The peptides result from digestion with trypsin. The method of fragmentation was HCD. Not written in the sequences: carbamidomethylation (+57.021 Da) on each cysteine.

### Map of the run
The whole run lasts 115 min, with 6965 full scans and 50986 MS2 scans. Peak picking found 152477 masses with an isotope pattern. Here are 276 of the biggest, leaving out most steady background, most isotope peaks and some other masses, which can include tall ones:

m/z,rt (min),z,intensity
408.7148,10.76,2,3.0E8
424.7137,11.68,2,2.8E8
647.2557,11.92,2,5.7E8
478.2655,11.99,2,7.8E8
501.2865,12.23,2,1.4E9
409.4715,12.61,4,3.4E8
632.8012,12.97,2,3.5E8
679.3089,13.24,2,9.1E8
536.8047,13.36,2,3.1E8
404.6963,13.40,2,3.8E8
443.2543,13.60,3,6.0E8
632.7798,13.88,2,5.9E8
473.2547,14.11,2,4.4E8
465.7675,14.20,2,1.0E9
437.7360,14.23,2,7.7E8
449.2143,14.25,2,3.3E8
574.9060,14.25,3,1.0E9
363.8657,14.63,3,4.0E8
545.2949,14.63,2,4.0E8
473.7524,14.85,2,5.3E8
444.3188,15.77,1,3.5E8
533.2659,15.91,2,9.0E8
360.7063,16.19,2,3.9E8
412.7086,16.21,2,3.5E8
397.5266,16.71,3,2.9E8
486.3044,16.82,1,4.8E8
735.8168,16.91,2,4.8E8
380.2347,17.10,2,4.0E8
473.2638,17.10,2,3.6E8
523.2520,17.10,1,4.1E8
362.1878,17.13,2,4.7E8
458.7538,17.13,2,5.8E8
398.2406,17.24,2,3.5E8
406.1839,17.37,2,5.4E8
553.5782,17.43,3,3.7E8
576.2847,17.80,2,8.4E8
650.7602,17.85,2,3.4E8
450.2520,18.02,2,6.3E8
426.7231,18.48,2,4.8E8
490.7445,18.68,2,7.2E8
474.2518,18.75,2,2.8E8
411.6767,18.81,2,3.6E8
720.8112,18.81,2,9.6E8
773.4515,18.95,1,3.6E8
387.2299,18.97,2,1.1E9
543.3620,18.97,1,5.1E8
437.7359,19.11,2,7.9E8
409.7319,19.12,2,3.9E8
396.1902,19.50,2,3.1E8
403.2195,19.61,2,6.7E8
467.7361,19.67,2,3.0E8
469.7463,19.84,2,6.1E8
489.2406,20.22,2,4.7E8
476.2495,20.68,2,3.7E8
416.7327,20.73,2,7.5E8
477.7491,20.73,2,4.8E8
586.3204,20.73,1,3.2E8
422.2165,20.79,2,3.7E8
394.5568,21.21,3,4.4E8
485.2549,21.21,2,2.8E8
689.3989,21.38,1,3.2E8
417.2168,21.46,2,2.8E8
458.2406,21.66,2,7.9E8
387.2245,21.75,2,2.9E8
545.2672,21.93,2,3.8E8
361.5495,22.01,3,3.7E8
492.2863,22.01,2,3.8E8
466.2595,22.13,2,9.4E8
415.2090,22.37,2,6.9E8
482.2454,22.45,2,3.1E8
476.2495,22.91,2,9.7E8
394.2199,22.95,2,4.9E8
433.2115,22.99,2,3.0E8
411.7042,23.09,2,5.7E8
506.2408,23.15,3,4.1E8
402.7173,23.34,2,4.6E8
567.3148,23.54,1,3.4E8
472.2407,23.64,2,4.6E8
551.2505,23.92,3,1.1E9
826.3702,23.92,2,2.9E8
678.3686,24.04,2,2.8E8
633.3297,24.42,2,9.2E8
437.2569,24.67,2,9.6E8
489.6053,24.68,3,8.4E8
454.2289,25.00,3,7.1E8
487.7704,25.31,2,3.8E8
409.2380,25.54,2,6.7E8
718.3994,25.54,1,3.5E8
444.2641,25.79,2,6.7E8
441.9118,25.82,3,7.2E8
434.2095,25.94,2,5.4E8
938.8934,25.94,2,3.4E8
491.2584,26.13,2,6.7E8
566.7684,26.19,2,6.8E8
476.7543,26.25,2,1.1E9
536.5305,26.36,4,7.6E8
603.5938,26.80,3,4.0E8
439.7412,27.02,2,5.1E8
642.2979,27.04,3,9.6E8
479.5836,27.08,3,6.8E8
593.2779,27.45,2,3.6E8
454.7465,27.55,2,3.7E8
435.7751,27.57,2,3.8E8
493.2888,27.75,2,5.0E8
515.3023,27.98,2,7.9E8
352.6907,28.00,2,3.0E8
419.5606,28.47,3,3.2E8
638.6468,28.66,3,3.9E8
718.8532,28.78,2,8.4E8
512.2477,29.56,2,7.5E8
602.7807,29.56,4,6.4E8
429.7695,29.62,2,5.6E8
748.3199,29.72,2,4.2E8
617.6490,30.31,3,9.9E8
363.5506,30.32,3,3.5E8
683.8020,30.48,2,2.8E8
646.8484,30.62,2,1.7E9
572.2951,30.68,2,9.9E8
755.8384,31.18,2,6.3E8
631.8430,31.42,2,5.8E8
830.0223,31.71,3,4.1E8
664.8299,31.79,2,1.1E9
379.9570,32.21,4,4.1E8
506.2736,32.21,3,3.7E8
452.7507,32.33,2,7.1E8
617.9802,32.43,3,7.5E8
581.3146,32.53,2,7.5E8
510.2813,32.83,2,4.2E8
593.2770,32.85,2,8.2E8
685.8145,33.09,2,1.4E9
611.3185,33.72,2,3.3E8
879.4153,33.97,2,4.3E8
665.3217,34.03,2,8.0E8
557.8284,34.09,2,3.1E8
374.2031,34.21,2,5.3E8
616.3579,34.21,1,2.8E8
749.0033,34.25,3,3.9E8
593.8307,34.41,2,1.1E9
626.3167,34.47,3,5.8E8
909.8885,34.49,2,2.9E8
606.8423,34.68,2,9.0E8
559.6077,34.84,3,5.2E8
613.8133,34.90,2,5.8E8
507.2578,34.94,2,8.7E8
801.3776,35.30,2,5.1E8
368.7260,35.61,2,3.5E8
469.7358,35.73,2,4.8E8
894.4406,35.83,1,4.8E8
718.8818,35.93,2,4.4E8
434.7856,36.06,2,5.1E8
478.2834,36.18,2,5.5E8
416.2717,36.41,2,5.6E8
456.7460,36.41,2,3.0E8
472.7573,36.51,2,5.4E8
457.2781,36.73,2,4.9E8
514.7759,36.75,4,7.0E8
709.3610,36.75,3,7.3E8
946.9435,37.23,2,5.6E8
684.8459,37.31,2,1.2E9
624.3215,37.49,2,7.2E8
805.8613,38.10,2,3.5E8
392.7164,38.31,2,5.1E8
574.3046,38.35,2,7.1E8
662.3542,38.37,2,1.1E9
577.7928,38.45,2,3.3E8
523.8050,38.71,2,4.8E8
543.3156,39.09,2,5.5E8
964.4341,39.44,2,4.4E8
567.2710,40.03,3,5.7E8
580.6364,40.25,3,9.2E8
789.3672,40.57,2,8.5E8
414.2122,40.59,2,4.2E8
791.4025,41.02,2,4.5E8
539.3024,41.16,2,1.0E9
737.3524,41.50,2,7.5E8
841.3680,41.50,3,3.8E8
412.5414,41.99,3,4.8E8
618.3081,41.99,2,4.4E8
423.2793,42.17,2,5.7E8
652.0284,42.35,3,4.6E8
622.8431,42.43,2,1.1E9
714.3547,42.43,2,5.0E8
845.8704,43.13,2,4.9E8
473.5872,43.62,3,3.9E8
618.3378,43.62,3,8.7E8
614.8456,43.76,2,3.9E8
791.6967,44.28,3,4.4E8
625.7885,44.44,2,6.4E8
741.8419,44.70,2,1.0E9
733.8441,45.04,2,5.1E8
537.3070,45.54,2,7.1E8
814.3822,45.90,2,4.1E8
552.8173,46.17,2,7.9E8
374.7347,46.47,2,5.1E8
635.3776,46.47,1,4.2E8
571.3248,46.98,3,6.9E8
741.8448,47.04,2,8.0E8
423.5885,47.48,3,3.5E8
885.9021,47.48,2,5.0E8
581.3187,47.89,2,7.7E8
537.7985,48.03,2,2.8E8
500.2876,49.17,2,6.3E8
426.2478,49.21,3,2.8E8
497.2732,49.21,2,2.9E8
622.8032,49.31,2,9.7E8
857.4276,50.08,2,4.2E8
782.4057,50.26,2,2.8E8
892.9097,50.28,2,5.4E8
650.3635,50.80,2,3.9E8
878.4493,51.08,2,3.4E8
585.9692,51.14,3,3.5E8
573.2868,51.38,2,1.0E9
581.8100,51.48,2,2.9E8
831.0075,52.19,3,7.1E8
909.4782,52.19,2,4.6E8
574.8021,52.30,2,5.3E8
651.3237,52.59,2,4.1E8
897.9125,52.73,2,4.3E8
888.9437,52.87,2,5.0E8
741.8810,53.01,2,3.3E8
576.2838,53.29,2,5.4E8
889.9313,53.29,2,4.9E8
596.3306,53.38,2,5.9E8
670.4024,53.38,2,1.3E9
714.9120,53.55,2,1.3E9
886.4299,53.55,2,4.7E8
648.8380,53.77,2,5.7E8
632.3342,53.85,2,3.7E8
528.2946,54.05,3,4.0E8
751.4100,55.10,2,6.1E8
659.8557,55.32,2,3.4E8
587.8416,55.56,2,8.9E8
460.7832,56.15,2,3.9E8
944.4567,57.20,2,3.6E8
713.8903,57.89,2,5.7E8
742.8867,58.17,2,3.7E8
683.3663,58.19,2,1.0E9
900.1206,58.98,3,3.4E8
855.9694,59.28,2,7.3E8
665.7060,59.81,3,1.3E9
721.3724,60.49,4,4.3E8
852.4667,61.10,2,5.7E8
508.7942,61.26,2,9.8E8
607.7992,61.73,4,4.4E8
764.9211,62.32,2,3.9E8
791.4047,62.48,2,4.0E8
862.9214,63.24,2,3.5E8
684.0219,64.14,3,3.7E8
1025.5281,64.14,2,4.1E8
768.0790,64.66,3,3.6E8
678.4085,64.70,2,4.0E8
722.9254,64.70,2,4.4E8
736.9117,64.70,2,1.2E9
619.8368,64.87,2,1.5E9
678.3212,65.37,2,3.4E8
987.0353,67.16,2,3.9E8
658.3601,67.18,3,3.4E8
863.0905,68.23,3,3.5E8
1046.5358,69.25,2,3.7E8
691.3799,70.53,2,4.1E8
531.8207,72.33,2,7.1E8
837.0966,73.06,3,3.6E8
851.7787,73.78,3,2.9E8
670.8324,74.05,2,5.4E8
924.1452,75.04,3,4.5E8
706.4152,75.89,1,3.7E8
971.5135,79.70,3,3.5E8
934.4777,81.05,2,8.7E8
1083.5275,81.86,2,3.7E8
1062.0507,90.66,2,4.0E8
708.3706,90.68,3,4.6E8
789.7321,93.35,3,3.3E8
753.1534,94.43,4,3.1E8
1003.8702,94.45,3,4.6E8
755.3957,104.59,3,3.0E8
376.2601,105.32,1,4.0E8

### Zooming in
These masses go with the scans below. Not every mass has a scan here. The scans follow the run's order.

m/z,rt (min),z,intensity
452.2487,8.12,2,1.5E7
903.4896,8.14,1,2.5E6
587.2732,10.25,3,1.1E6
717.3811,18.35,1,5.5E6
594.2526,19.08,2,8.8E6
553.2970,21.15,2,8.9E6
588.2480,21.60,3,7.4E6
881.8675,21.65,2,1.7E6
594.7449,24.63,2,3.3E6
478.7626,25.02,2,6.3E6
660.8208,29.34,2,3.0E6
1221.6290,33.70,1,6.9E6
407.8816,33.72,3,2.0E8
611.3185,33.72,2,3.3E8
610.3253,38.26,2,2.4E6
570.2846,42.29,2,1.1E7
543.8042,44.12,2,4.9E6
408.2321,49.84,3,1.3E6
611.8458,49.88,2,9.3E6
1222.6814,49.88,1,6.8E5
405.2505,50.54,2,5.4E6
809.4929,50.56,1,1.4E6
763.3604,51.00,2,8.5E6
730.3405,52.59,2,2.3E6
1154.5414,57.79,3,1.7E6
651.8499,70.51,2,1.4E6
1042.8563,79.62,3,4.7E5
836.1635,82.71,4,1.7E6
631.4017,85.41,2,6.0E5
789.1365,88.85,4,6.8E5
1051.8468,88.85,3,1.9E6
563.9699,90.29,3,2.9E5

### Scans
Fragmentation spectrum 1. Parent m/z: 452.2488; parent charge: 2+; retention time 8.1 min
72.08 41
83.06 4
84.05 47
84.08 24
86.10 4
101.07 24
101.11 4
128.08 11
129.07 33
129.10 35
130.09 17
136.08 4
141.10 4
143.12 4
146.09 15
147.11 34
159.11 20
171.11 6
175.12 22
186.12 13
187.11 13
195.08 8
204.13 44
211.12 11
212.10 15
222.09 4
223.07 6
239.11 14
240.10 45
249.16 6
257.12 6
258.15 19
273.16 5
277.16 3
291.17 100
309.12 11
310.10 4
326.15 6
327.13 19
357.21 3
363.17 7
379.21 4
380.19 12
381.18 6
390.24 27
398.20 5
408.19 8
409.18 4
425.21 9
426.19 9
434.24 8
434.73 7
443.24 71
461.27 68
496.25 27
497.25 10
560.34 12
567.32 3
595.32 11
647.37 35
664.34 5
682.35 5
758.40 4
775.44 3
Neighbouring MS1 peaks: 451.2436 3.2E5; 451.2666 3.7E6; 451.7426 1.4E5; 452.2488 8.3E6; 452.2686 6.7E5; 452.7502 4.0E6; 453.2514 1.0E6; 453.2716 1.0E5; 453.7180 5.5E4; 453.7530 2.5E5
Identified fragments:
147.11	y1 +K
204.13	y2 +G
291.17	y3 +S
390.24	y4 +V
461.27	y5 +A
560.34	y6 +V
647.37	y7 +S
257.12	b2 +QQ
129.10	y1-H2O
130.09	y1-NH3
186.12	y2-H2O
187.11	y2-NH3
273.16	y3-H2O
758.40	y8-NH3
379.21	y8-H2O(2+)
239.11	b2-H2O
240.10	b2-NH3
326.15	b3-H2O
327.13	b3-NH3
425.21	b4-H2O
426.19	b4-NH3
496.25	b5-H2O
595.32	b6-H2O
682.35	b7-H2O
101.07	a1
443.24	parent-H2O(2+)
143.12	int(VA-CO)
171.11	int(VA)
258.15	int(SVA)
357.21	int(SVAV)
72.08	V immonium
84.05	Q-NH3 immonium
84.08	K-NH3 immonium
101.11	K immonium
Leading candidate: QQSVAVSGK, probability 99%

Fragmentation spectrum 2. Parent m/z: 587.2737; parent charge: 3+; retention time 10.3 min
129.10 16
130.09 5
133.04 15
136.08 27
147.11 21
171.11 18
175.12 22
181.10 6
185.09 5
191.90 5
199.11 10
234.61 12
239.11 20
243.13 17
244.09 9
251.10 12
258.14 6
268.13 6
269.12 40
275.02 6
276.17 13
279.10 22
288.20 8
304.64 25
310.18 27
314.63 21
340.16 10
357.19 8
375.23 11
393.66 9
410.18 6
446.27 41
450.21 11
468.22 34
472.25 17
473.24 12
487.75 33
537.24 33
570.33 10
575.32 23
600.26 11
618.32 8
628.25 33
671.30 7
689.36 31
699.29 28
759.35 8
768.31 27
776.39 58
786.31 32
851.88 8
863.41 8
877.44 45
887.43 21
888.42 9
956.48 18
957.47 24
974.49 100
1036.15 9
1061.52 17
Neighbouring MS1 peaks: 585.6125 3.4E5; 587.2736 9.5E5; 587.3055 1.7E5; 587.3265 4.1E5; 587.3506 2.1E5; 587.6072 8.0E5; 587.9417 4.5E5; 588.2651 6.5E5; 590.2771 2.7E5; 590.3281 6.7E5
Identified fragments:
175.12	y1 +R
276.17	y2 +T
375.23	y3 +V
446.27	y4 +A
575.32	y5 +E
689.36	y6 +N
776.39	y7 +S
877.44	y8 +T
974.49	y9 +P
487.75	y9(2+)
1061.52	y10 +S
239.11	b2 +HT
340.16	b3 +T
468.22	b4 +Q
234.61	b4(2+)
628.25	b5 +C
314.63	b5(2+)
699.29	b6 +A
786.31	b7 +S
393.66	b7(2+)
956.48	y9-H2O
957.47	y9-NH3
450.21	b4-H2O
768.31	b7-H2O
671.30	a6
171.11	int(AV)
181.10	int(PT-H2O)
185.09	int(SP)
199.11	int(PT)
244.09	int(NE)
600.26	int(PTSNEA)
133.04	C(cam) immonium
Leading candidate: HTTQCASPTSNEAVTR, probability 99%

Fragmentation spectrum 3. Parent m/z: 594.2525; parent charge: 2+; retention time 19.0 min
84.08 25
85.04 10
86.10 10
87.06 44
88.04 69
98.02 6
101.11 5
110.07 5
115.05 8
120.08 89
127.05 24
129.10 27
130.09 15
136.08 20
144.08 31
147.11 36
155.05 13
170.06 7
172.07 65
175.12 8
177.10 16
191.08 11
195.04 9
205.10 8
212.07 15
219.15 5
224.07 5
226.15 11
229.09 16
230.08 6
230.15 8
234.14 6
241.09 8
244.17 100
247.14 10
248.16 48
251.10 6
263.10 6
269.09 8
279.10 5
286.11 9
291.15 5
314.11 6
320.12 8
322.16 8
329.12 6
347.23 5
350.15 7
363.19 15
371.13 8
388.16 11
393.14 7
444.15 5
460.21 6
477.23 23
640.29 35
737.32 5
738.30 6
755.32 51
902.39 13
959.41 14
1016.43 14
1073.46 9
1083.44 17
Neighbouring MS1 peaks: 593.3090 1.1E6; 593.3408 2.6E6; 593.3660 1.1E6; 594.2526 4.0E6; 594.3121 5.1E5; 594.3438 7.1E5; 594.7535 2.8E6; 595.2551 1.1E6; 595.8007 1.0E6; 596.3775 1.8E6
Identified fragments:
147.11	y1 +K
248.16	y2 +T
363.19	y3 +D
477.23	y4 +N
640.29	y5 +Y
755.32	y6 +D
902.39	y7 +F
959.41	y8 +G
1016.43	y9 +G
1073.46	y10 +G
172.07	b2 +NG
229.09	b3 +G
286.11	b4 +G
129.10	y1-H2O
130.09	y1-NH3
230.15	y2-H2O
460.21	y4-NH3
738.30	y6-NH3
155.05	b2-NH3
212.07	b3-NH3
269.09	b4-NH3
87.06	a1
144.08	a2
115.05	int(GG)
177.10	int(GF-CO)
205.10	int(GF)
230.08	int(ND)
251.10	int(DY-CO)
263.10	int(FD)
279.10	int(DY)
320.12	int(GFD)
393.14	int(DYN)
84.08	K-NH3 immonium
88.04	D immonium
101.11	K immonium
120.08	F immonium
136.08	Y immonium
Leading candidate: NGGGFDYNDTK, probability 99%

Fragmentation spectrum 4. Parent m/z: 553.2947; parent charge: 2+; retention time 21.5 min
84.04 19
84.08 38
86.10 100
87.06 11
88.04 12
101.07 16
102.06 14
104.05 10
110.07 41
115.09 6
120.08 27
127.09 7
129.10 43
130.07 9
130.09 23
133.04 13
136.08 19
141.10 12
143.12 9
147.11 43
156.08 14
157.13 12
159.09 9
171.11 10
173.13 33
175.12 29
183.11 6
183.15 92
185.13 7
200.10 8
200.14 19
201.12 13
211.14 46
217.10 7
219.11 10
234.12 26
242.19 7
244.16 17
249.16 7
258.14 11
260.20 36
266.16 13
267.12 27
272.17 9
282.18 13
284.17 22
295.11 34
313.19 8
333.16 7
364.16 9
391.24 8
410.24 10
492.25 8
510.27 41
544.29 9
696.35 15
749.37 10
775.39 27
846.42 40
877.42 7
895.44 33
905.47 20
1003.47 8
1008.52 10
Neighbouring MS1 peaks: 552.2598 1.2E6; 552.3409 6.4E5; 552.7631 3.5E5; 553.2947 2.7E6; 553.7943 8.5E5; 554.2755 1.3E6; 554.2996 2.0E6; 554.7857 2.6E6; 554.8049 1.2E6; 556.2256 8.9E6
Identified fragments:
147.11	y1 +K
284.17	y2 +H
510.27	y4 +PE
696.35	y5 +W
895.44	y7 +AQ
1008.52	y8 +L
211.14	b2 +PL
282.18	b3 +A
410.24	b4 +Q
129.10	y1-H2O
130.09	y1-NH3
266.16	y2-H2O
492.25	y4-H2O
877.42	y7-H2O
183.15	a2
544.29	parent-H2O(2+)
157.13	int(LA-CO)
185.13	int(LA)
200.10	int(AQ)
313.19	int(LAQ)
364.16	int(PEH)
84.04	E-H2O immonium
84.08	K-NH3 immonium
86.10	L/I immonium
101.07	Q immonium
102.06	E immonium
110.07	H immonium
159.09	W immonium
Leading candidate: PLAQWPEHK, probability 99%

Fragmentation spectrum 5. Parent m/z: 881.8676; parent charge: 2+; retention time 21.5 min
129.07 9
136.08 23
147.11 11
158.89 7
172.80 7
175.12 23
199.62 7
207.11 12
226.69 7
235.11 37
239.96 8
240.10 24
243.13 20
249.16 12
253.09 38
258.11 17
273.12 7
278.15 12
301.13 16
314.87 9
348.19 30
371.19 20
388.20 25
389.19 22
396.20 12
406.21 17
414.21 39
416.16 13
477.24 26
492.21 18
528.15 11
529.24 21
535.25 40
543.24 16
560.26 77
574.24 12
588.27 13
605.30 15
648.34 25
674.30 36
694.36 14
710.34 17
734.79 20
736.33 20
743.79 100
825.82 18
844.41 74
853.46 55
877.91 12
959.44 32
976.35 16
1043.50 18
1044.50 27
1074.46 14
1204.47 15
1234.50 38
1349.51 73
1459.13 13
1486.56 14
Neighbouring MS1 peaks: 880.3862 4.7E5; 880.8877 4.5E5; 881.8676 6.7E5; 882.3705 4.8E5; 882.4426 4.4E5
Identified fragments:
175.12	y1 +R
560.26	y4 +PCQ
674.30	y5 +N
844.41	y7 +GI
959.44	y8 +D
1074.46	y9 +D
1234.50	y10 +C
1349.51	y11 +D
743.79	y12(2+) +H
414.21	b3 +IYH
529.24	b4 +D
976.35	b8
543.24	y4-NH3
734.79	y12-H2O(2+)
396.20	b3-H2O
249.16	a2
253.09	int(HD)
301.13	int(YH)
528.15	int(HDCD)
136.08	Y immonium
Leading candidate: IYHDCDDGINPCQR, probability 99%

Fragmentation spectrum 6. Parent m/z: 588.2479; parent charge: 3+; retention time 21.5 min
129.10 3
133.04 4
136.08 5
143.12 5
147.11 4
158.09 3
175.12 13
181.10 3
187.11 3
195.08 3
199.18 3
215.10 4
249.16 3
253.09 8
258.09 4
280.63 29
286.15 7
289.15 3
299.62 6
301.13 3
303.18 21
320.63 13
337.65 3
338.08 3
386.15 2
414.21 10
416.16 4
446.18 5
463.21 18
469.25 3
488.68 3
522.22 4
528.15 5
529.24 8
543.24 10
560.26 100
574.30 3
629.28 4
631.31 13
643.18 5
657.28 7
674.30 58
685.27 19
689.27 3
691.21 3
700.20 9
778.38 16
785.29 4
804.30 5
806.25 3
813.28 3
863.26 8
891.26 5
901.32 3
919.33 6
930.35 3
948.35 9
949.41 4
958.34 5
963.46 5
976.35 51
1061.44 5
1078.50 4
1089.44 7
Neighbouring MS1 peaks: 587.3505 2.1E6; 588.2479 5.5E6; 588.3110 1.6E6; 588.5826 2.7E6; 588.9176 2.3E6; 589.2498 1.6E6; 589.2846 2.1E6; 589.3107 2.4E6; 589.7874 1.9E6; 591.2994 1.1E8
Same neutral mass as scan 5, at another charge and at about the same time. Shared peaks include that scan's b3, b4, b8, y1, y4 and y5.
Identified fragments:
175.12	y1 +R
303.18	y2 +Q
463.21	y3 +C
560.26	y4 +P
280.63	y4(2+)
674.30	y5 +N
337.65	y5(2+)
414.21	b3 +IYH
529.24	b4 +D
689.27	b5 +C
804.30	b6 +D
919.33	b7 +D
976.35	b8 +G
488.68	b8(2+)
1089.44	b9 +I
158.09	y1-NH3
286.15	y2-NH3
446.18	y3-NH3
543.24	y4-NH3
657.28	y5-NH3
901.32	b7-H2O
958.34	b8-H2O
249.16	a2
948.35	a8
1061.44	a9
253.09	int(HD)
258.09	int(PC)
386.15	int(PCQ)
416.16	int(YHD)
528.15	int(HDCD)
133.04	C(cam) immonium
136.08	Y immonium
Leading candidate: IYHDCDDGINPCQR, probability 99%

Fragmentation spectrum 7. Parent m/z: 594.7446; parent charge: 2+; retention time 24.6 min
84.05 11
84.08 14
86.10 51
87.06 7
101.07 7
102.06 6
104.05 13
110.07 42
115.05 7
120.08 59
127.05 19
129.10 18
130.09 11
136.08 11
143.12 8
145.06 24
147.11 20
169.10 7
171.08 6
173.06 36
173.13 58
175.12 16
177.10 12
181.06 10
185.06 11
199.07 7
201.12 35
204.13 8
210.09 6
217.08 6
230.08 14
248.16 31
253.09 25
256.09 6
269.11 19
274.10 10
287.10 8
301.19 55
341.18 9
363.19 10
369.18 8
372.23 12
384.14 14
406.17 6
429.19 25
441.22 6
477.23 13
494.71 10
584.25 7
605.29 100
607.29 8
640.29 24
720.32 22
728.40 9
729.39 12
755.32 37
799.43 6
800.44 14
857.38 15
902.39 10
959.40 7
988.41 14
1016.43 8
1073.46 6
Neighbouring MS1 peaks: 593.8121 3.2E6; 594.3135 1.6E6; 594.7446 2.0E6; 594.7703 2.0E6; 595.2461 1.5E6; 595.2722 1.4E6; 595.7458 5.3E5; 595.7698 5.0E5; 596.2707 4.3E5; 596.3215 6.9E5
Against scan 3, the neutral mass is about 0.98 Da heavier. Shared peaks include scan 3's y2, y3, y4, y5, y6, y7, y9 and y10. Moved by the same mass: scan 3's b2 to 173.06, b3 to 230.08, b4 to 287.10.
Identified fragments:
147.11	y1 +K
248.16	y2 +T
363.19	y3 +D
477.23	y4 +N
640.29	y5 +Y
755.32	y6 +D
902.39	y7 +F
1016.43	y9 +GG
1073.46	y10 +G
173.06	b2 +N(deam)G
230.08	b3 +G
287.10	b4 +G
129.10	y1-H2O
130.09	y1-NH3
145.06	a2
84.08	K-NH3 immonium
87.06	N immonium
120.08	F immonium
136.08	Y immonium
Leading candidate: N(deam)GGGFDYNDTK, probability 99%

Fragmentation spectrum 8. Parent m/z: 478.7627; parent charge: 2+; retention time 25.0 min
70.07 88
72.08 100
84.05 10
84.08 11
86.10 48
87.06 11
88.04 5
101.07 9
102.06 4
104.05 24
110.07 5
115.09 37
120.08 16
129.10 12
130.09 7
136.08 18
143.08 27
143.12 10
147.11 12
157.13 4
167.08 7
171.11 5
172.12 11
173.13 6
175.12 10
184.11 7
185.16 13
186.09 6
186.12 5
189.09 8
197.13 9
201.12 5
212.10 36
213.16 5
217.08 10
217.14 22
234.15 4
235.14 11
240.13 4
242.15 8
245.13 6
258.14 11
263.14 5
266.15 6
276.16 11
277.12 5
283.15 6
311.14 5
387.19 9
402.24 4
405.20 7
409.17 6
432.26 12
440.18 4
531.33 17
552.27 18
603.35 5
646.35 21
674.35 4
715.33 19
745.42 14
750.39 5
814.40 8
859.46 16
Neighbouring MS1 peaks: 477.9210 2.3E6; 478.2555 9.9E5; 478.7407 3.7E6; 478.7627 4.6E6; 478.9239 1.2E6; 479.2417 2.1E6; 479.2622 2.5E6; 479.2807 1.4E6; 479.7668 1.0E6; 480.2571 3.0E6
Identified fragments:
175.12	y1 +R
432.26	y4 +SGI
531.33	y5 +V
646.35	y6 +D
745.42	y7 +V
859.46	y8 +N
212.10	b2 +PN
409.17	b4-NH3
184.11	a2
143.12	int(GI-CO)
171.11	int(GI)
240.13	int(SGI-H2O)
258.14	int(SGI)
70.07	P immonium
72.08	V immonium
86.10	L/I immonium
87.06	N immonium
88.04	D immonium
Leading candidate: PNVDVSGIR, probability 99%

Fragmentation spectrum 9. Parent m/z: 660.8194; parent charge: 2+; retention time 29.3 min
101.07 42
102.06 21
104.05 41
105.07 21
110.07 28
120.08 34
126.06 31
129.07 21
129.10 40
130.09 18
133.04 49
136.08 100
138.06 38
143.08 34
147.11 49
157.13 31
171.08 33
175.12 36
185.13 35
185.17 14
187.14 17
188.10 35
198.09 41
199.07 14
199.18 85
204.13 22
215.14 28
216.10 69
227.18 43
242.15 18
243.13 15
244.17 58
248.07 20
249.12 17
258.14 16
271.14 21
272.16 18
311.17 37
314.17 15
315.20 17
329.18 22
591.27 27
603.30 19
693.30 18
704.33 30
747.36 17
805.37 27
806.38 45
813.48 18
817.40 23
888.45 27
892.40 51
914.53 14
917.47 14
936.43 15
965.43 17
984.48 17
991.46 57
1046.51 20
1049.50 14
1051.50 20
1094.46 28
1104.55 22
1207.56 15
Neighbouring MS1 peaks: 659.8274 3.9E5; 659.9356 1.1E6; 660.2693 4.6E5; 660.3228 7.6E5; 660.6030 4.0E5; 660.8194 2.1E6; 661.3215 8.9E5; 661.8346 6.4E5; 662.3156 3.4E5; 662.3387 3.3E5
Identified fragments:
175.12	y1 +R
603.30	y4 +NWQ
892.40	y7 +SSD
991.46	y8 +V
1104.55	y9 +I
216.10	b2 +NT
329.18	b3 +I
198.09	b2-H2O
199.07	b2-NH3
311.17	b3-H2O
188.10	a2
101.07	Q immonium
Leading candidate: NTIVSSDNWQR as its M+1 isotope, probability 90%

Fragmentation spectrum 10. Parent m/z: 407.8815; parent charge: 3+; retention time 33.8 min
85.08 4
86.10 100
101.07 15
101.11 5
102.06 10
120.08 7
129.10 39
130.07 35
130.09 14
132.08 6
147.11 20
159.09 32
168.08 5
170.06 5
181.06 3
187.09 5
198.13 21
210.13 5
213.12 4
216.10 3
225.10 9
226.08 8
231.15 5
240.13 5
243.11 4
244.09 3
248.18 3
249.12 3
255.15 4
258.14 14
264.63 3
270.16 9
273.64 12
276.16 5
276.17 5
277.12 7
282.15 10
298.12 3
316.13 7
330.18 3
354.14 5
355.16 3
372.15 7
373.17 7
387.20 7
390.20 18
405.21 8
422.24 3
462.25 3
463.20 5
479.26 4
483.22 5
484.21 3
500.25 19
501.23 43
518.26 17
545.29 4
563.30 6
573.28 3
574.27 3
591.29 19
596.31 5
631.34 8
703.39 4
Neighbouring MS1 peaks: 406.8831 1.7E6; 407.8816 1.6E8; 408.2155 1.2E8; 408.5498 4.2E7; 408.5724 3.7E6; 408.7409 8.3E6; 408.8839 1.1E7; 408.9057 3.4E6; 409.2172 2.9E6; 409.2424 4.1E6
Identified fragments:
147.11	y1 +K
276.16	y2 +E
390.20	y3 +N
518.26	y4 +Q
631.34	y5 +L
276.17	b2 +KF
405.21	b3 +E
591.29	b4 +W
129.10	y1-H2O
130.09	y1-NH3
258.14	y2-H2O
373.17	y3-NH3
500.25	y4-H2O
501.23	y4-NH3
387.20	b3-H2O
573.28	b4-H2O
574.27	b4-NH3
101.11	a1
248.18	a2
563.30	a4
216.10	int(NE-CO)
226.08	int(NE-H2O)
243.11	int(QN)
244.09	int(NE)
249.12	int(FE-CO)
277.12	int(FE)
298.12	int(EW-H2O)
316.13	int(EW)
354.14	int(QNE-H2O)
372.15	int(QNE)
463.20	int(FEW)
86.10	L/I immonium
101.07	Q immonium
102.06	E immonium
120.08	F immonium
159.09	W immonium
Leading candidate: KFEWLQNEK, probability 99%

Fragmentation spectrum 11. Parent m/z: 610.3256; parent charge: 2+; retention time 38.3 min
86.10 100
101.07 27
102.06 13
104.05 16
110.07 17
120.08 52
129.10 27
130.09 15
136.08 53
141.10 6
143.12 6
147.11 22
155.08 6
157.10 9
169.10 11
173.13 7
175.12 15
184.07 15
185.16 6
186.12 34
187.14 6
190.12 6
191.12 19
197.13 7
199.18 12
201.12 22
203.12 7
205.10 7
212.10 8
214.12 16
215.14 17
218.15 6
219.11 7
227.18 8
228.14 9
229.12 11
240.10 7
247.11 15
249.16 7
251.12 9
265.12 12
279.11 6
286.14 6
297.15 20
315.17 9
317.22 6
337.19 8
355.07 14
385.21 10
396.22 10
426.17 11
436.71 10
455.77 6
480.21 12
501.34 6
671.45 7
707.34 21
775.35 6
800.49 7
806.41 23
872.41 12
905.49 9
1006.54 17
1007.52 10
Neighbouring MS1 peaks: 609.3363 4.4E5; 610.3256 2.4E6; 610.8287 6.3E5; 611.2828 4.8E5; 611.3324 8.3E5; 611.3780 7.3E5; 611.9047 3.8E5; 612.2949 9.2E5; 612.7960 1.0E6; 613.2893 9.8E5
Identified fragments:
175.12	y1 +R
707.34	y7
806.41	y8 +V
905.49	y9 +V
1006.54	y10 +T
214.12	b2 +NV
315.17	b3 +T
297.15	b3-H2O
396.22	b4-H2O
186.12	a2
102.06	E immonium
120.08	F immonium
Leading candidate: NVTVVGFEAAGR, probability 90%
Probably mixed in: EYQEGLALVAK, 2+, precursor 610.83. Ions: y1 147.11, y2 218.15, y3 317.22, y5 501.34, y7 671.45, y8 800.49

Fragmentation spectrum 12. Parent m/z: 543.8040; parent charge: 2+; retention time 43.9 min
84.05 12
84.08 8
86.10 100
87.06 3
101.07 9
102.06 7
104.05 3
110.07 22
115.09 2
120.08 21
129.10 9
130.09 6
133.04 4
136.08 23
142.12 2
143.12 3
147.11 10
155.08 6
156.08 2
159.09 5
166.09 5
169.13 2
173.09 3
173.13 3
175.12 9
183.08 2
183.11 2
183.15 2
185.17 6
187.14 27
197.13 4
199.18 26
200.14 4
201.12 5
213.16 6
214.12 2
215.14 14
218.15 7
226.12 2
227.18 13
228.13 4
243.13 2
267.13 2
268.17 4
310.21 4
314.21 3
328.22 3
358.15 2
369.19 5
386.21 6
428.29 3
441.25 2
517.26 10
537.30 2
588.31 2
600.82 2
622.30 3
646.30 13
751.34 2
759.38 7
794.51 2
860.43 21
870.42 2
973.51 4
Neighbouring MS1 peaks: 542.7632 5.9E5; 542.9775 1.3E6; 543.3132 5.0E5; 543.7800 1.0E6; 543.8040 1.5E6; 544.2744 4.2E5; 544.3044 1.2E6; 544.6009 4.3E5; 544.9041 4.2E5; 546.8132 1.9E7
Identified fragments:
175.12	y1 +R
517.26	y4 +MPN
646.30	y5 +E
759.38	y6 +L
860.43	y7 +T
973.51	y8 +L
227.18	b2 +IL
328.22	b3 +T
369.19	y3-NH3
310.21	b3-H2O
199.18	a2
187.14	int(LT-CO)
197.13	int(LT-H2O)
215.14	int(LT)
243.13	int(LE)
84.05	E-H2O immonium
86.10	L/I immonium
87.06	N immonium
102.06	E immonium
104.05	M immonium
Leading candidate: ILTLEMPNR, probability 99%

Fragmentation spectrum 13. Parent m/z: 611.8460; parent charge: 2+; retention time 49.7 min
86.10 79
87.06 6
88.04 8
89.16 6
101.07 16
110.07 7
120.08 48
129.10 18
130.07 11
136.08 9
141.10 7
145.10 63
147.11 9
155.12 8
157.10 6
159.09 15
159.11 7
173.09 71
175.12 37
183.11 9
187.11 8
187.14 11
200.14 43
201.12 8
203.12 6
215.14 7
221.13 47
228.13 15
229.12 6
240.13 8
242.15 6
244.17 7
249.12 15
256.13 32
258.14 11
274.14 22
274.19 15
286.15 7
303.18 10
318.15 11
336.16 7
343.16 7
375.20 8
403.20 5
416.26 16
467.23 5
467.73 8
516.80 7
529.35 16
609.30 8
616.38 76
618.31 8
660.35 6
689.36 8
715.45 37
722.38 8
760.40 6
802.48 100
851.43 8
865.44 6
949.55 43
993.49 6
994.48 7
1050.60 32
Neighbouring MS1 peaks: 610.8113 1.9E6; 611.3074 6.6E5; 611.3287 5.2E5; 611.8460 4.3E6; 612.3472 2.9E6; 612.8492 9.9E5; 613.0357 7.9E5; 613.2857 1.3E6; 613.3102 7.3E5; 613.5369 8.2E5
Identified fragments:
175.12	y1 +R
303.18	y2 +Q
416.26	y3 +L
529.35	y4 +I
616.38	y5 +S
715.45	y6 +V
802.48	y7 +S
949.55	y8 +F
1050.60	y9 +T
173.09	b2 +TA
274.14	b3 +T
286.15	y2-NH3
516.80	y9-H2O(2+)
256.13	b3-H2O
403.20	b4-H2O
145.10	a2
159.11	int(SV-CO)
183.11	int(SI-H2O)
187.11	int(SV)
201.12	int(SI)
221.13	int(TF-CO)
242.15	int(LQ)
249.12	int(TF)
318.15	int(TFS-H2O)
336.16	int(TFS)
86.10	L/I immonium
101.07	Q immonium
120.08	F immonium
Leading candidate: TATFSVSILQR, probability 99%

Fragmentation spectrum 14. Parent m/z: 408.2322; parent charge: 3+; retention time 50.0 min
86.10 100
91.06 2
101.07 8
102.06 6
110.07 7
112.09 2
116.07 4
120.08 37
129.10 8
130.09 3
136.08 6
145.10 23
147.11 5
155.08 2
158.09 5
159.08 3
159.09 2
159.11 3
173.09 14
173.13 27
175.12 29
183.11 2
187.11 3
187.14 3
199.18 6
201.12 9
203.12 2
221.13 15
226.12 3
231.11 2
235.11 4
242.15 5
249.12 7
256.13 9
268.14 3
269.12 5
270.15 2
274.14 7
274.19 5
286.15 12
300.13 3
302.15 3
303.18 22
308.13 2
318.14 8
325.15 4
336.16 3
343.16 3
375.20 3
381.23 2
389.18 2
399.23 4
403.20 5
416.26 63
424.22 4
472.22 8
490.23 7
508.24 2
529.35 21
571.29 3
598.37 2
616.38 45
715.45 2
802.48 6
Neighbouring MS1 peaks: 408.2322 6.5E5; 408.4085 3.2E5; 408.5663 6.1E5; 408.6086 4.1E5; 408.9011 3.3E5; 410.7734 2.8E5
Same neutral mass as scan 13, at another charge and at about the same time. The peaks in common include scan 13's b3, y1, y2, y3, y4, y5, y6 and y7.
Identified fragments:
175.12	y1 +R
303.18	y2 +Q
416.26	y3 +L
529.35	y4 +I
616.38	y5 +S
715.45	y6 +V
802.48	y7 +S
173.09	b2 +TA
274.14	b3 +T
508.24	b5 +FS
158.09	y1-NH3
286.15	y2-NH3
399.23	y3-NH3
598.37	y5-H2O
155.08	b2-H2O
256.13	b3-H2O
403.20	b4-H2O
490.23	b5-H2O
145.10	a2
159.11	int(SV-CO)
173.13	int(SI-CO)
183.11	int(SI-H2O)
187.11	int(SV)
201.12	int(SI)
221.13	int(TF-CO)
231.11	int(TF-H2O)
235.11	int(FS)
242.15	int(LQ)
249.12	int(TF)
318.14	int(TFS-H2O)
336.16	int(TFS)
86.10	L/I immonium
101.07	Q immonium
112.09	R-NH3 immonium
120.08	F immonium
Leading candidate: TATFSVSILQR, probability 99%

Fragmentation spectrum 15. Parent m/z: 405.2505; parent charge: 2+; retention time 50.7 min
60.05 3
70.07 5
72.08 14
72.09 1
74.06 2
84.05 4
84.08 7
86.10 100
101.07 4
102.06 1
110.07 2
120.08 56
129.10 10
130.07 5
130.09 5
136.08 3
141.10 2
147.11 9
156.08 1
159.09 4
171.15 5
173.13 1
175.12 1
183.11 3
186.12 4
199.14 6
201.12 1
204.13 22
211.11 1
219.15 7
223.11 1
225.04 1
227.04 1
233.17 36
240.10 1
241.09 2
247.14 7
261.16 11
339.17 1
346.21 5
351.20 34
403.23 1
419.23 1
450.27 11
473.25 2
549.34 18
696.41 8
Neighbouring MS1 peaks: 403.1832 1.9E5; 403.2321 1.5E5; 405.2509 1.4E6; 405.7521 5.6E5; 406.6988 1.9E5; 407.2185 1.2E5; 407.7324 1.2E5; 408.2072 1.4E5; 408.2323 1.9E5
Identified fragments:
147.11	y1 +K
204.13	y2 +G
351.20	y3 +F
450.27	y4 +V
549.34	y5 +V
696.41	y6 +F
261.16	b2 +LF
129.10	y1-H2O
130.09	y1-NH3
186.12	y2-H2O
233.17	a2
171.15	int(VV-CO)
199.14	int(VV)
219.15	int(FV-CO)
247.14	int(FV)
346.21	int(FVV)
403.23	int(VVFG)
72.08	V immonium
84.08	K-NH3 immonium
86.10	L/I immonium
120.08	F immonium
Leading candidate: LFVVFGK, probability 99%

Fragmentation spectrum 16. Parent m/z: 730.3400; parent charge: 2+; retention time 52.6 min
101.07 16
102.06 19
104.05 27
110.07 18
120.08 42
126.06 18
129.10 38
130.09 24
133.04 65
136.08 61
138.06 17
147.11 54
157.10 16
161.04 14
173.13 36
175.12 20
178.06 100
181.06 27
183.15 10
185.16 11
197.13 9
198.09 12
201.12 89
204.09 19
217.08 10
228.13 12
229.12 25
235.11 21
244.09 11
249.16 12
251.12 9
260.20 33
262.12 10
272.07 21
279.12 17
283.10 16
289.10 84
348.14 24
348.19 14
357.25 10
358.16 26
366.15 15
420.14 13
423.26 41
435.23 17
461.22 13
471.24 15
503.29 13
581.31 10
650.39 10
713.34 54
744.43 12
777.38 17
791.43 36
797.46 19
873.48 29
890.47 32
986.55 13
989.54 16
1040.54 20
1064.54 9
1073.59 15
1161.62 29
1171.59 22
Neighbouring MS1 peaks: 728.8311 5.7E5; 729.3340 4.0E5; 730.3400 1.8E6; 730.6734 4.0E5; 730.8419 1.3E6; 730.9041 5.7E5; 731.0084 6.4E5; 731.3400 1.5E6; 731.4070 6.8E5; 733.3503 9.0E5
Identified fragments:
147.11	y1 +K
260.20	y2 +L
423.26	y3 +Y
650.39	y5 +NI
797.46	y6 +F
1040.54	y8 +NE
1171.59	y9 +M
289.10	b2 +CQ
420.14	b3 +M
129.10	y1-H2O
130.09	y1-NH3
272.07	b2-NH3
133.04	a1
101.07	Q immonium
102.06	E immonium
104.05	M immonium
120.08	F immonium
136.08	Y immonium
Leading candidate: CQMNEFNIYLK, probability 99%

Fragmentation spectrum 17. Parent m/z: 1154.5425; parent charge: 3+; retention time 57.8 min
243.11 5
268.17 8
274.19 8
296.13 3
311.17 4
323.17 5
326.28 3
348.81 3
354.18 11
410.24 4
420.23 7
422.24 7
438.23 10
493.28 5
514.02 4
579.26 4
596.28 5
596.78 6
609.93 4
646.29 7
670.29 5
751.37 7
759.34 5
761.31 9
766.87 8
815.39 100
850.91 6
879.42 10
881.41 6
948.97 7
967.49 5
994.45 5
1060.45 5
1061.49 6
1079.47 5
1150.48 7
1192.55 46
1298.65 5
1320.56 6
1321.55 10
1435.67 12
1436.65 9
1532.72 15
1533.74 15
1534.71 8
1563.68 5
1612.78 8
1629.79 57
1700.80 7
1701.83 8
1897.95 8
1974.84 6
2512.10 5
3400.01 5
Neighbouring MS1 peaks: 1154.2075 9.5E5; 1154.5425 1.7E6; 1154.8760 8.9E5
Identified fragments:
274.19	y2 +VR
311.17	y5(2+) +FAE
879.42	y7 +EE
994.45	y8 +D
1192.55	y10 +PT
596.78	y10(2+)
1435.67	y13 +GSV
1532.72	y14 +P
766.87	y14(2+)
1629.79	y15 +P
815.39	y15(2+)
1700.80	y16 +A
850.91	y16(2+)
948.97	y18(2+) +PV
243.11	b2 +NQ
596.28	b5 +PQQ
759.34	b6 +Y
1150.48	b9 +EDF
1563.68	b13
1320.56	b11-H2O
1321.55	b11-NH3
268.17	int(PVA)
323.17	int(PQP)
354.18	int(QPQ)
422.24	int(PQPV)
438.23	int(PPGSV)
493.28	int(PQPVA)
646.29	int(PQQYE)
761.31	int(PQQYED)
Leading candidate: NQPQQYEDFSTPQPVAPPGSVPTDEEFAEVR as its M+2 isotope, probability 90%

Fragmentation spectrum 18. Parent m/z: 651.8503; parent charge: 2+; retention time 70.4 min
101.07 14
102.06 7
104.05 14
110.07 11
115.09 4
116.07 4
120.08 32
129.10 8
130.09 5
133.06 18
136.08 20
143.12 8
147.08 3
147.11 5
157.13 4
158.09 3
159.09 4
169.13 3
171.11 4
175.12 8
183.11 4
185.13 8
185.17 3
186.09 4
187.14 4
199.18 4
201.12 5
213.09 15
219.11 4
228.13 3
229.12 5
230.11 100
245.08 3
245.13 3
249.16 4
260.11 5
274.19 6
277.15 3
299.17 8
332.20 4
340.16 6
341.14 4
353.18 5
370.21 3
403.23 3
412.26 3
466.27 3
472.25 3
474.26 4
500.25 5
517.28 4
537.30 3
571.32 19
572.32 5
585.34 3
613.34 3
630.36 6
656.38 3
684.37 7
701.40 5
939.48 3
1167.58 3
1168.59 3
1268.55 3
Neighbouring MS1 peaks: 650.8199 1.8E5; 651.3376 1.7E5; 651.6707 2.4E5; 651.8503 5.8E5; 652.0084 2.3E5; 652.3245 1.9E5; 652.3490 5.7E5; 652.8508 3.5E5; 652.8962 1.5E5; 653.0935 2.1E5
Identified fragments:
133.06	y1 +N
230.11	y2 +P
185.13	b2 +LA
332.20	b3 +F
403.23	b4 +A
517.28	b5 +N
630.36	b6 +L
701.40	b7 +A
213.09	y2-NH3
340.16	y3-H2O
341.14	y3-NH3
500.25	b5-NH3
613.34	b6-NH3
684.37	b7-NH3
157.13	a2
158.09	int(AN-CO)
186.09	int(AN)
219.11	int(AF)
228.13	int(NL)
245.13	int(LM)
260.11	int(MQ)
299.17	int(ANL)
370.21	int(ANLA)
412.26	int(NLAL)
101.07	Q immonium
104.05	M immonium
120.08	F immonium
Leading candidate: LAFANLALMQPN, probability 99%

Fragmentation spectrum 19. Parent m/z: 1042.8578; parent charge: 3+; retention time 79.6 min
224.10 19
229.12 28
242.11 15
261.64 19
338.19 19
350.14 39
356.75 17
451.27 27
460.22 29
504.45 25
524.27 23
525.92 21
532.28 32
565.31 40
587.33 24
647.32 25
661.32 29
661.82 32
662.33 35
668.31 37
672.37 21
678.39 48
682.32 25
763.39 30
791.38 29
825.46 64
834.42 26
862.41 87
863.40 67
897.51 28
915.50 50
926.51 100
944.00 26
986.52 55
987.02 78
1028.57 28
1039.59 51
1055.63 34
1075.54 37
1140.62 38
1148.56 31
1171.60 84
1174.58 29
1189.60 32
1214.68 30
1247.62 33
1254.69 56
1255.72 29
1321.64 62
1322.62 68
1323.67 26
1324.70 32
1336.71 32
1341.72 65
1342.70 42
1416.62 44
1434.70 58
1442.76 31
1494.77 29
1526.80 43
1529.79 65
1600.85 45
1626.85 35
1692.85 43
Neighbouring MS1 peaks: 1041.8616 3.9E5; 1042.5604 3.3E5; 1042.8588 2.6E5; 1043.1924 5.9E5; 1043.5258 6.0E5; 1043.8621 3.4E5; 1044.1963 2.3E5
Identified fragments:
338.19	y2 +YR
451.27	y3 +L
565.31	y4 +N
678.39	y5 +L
825.46	y6 +F
926.51	y7 +T
1039.59	y8 +L
1254.69	y10 +NT
1341.72	y11 +S
1442.76	y12 +T
1529.79	y13 +S
1692.85	y14 +Y
791.38	b6
862.41	b7 +A
1321.64	b11
661.32	b11(2+)
1434.70	b12 +I
1324.70	y11-NH3
1075.54	y18-H2O(2+)
834.42	a7
460.22	int(APQY)
661.82	b11(2+)+i
Leading candidate: FTELYHAPQYAIYSTSNTLTFLNLYR, probability 99%

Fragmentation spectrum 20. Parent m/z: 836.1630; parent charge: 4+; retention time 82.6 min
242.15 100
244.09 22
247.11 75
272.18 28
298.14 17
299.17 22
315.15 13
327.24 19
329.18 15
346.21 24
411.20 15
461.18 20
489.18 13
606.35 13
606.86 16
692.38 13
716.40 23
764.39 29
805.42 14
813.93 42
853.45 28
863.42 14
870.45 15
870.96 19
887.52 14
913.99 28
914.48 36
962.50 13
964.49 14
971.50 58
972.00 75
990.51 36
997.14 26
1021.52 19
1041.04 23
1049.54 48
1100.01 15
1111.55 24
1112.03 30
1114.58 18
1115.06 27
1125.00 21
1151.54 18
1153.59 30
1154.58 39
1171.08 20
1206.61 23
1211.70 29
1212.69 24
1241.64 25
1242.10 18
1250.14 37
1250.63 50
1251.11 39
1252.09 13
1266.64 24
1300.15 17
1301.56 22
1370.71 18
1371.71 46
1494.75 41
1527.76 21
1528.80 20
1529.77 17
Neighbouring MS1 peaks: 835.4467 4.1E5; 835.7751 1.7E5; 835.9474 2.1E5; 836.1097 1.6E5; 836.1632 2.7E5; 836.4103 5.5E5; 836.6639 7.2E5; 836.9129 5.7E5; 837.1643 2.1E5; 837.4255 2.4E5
Identified fragments:
346.21	y3 +QAK
716.40	y7
853.45	y8 +H
990.51	y9 +H
1153.59	y10 +Y
1266.64	y11 +L
1527.76	y13 +NF
764.39	y13(2+)
813.93	y14(2+) +V
870.45	y15(2+) +L
913.99	y16(2+) +S
971.50	y17(2+) +D
1049.54	y19(2+) +GV
1171.08	y21(2+) +NE
1206.61	y22(2+) +A
242.15	b3 +GLA
1301.56	b14
329.18	y3-NH3
805.42	y14-NH3(2+)
962.50	y17-H2O(2+)
1041.04	y19-NH3(2+)
870.96	y15(2+)+i
914.48	y16(2+)+i
972.00	y17(2+)+i
1154.58	y10+i
Leading candidate: GLAIGN(deam)GCVSANEGVDSLVNFLYHHGVVDQAK, probability 85%; or GLAIGNGCVSAN(deam)EGVDSLVNFLYHHGVVDQAK, probability 5%

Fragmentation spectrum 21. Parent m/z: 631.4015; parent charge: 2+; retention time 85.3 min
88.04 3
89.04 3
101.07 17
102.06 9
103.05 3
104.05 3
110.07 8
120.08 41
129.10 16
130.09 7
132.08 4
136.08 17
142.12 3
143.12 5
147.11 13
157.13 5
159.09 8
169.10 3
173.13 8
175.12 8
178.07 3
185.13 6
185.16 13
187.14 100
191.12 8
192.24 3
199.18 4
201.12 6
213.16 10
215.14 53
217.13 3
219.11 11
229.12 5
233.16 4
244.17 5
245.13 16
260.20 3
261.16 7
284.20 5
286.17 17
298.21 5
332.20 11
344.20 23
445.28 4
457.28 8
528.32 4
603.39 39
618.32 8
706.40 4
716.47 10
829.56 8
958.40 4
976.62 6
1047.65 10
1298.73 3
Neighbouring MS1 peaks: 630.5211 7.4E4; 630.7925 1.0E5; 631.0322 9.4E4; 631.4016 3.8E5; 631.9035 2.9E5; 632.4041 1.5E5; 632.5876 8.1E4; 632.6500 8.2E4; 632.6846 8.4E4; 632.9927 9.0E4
Identified fragments:
147.11	y1 +K
260.20	y2 +I
603.39	y5 +PFV
716.47	y6 +I
829.56	y7 +L
976.62	y8 +F
1047.65	y9 +A
215.14	b2 +TL
286.17	b3 +A
129.10	y1-H2O
130.09	y1-NH3
528.32	b5-H2O
187.14	a2
157.13	int(LA-CO)
185.13	int(LA)
185.16	int(VI-CO)
191.12	int(AF-CO)
213.16	int(VI)
217.13	int(PF-CO)
219.11	int(AF)
233.16	int(FL-CO)
245.13	int(PF)
261.16	int(FL)
332.20	int(LAF)
344.20	int(PFV)
445.28	int(LAFL)
457.28	int(IPFV)
120.08	F immonium
Leading candidate: TLAFLIPFVIK, probability 99%

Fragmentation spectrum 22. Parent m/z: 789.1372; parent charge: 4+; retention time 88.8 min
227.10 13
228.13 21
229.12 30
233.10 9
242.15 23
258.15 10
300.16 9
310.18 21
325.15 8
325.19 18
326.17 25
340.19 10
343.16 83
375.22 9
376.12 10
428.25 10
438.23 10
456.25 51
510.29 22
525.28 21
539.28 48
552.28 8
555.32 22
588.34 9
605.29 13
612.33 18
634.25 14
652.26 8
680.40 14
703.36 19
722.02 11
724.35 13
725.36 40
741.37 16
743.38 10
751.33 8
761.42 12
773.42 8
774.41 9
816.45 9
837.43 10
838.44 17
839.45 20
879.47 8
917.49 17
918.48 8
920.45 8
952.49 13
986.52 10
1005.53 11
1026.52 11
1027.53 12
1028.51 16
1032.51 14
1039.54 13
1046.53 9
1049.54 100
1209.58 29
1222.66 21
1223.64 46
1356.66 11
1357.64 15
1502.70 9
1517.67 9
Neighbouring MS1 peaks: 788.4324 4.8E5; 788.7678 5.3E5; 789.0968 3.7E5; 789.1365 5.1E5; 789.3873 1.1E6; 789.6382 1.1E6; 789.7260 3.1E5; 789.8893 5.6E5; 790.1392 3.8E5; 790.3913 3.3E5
Identified fragments:
310.18	y2 +YK
438.23	y3 +Q
539.28	y4 +T
725.36	y5 +W
838.44	y6 +L
952.49	y7 +N
1049.54	y8 +P
525.28	y8(2+)
1209.58	y9 +C
605.29	y9(2+)
1356.66	y10 +F
229.12	b2 +DL
343.16	b3 +N
456.25	b4 +L
555.32	b5 +V
612.33	b6 +G
741.37	b7 +E
1039.54	b10 +LQG
1032.51	y8-NH3
325.15	b3-H2O
724.35	b7-NH3
837.43	b8-NH3
228.13	int(LN)
242.15	int(LQ)
300.16	int(GEL)
325.19	int(PNL)
Leading candidate: DLNLVGELQGAALQTNCFCPNLWTQYK, probability 99%

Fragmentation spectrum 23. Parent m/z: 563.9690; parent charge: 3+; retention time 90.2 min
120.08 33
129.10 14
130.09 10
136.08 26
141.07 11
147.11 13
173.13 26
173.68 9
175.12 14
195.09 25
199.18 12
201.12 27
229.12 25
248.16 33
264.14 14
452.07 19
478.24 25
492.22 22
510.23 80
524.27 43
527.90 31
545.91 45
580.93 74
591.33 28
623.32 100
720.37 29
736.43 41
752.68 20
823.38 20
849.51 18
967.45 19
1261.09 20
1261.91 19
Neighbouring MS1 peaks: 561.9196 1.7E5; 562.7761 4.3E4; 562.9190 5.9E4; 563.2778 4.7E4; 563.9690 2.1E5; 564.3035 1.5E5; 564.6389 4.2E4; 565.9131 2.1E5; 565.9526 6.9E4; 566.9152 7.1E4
Identified fragments:
147.11	y1 +K
248.16	y2 +T
524.27	y4 +EF
736.43	y6 +LV
849.51	y7 +L
195.09	b2 +HG
510.23	b5 +SID
623.32	b6 +L
129.10	y1-H2O
130.09	y1-NH3
492.22	b5-H2O
823.38	b8-H2O
173.13	int(SI-CO)
201.12	int(SI)
229.12	int(ID)
120.08	F immonium
Leading candidate: HGSIDLMSLLVEFTK, probability 99%

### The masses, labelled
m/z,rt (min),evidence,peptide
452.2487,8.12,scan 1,QQSVAVSGK
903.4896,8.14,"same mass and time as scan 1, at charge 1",QQSVAVSGK
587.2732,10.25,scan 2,HTTQCASPTSNEAVTR
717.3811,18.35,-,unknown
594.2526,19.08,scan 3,NGGGFDYNDTK
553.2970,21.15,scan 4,PLAQWPEHK
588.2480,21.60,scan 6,IYHDCDDGINPCQR
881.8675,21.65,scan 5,IYHDCDDGINPCQR
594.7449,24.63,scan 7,N(deam)GGGFDYNDTK
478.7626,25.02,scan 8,PNVDVSGIR
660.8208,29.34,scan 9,NTIVSSDNWQR as its M+1 isotope
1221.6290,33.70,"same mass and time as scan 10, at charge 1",KFEWLQNEK
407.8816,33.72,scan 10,KFEWLQNEK
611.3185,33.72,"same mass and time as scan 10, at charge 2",KFEWLQNEK
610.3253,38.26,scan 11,NVTVVGFEAAGR
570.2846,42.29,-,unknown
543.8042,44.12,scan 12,ILTLEMPNR
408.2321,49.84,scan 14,TATFSVSILQR
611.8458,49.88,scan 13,TATFSVSILQR
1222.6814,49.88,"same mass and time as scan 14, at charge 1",TATFSVSILQR
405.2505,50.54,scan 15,LFVVFGK
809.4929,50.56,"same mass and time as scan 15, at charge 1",LFVVFGK
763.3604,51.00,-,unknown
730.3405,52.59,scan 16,CQMNEFNIYLK
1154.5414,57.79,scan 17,NQPQQYEDFSTPQPVAPPGSVPTDEEFAEVR as its M+2 isotope
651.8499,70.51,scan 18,LAFANLALMQPN
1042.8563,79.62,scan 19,FTELYHAPQYAIYSTSNTLTFLNLYR
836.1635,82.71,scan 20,GLAIGN(deam)GCVSANEGVDSLVNFLYHHGVVDQAK (site uncertain)
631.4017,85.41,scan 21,TLAFLIPFVIK
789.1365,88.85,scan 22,DLNLVGELQGAALQTNCFCPNLWTQYK
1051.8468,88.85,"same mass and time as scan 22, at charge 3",DLNLVGELQGAALQTNCFCPNLWTQYK
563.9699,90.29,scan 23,HGSIDLMSLLVEFTK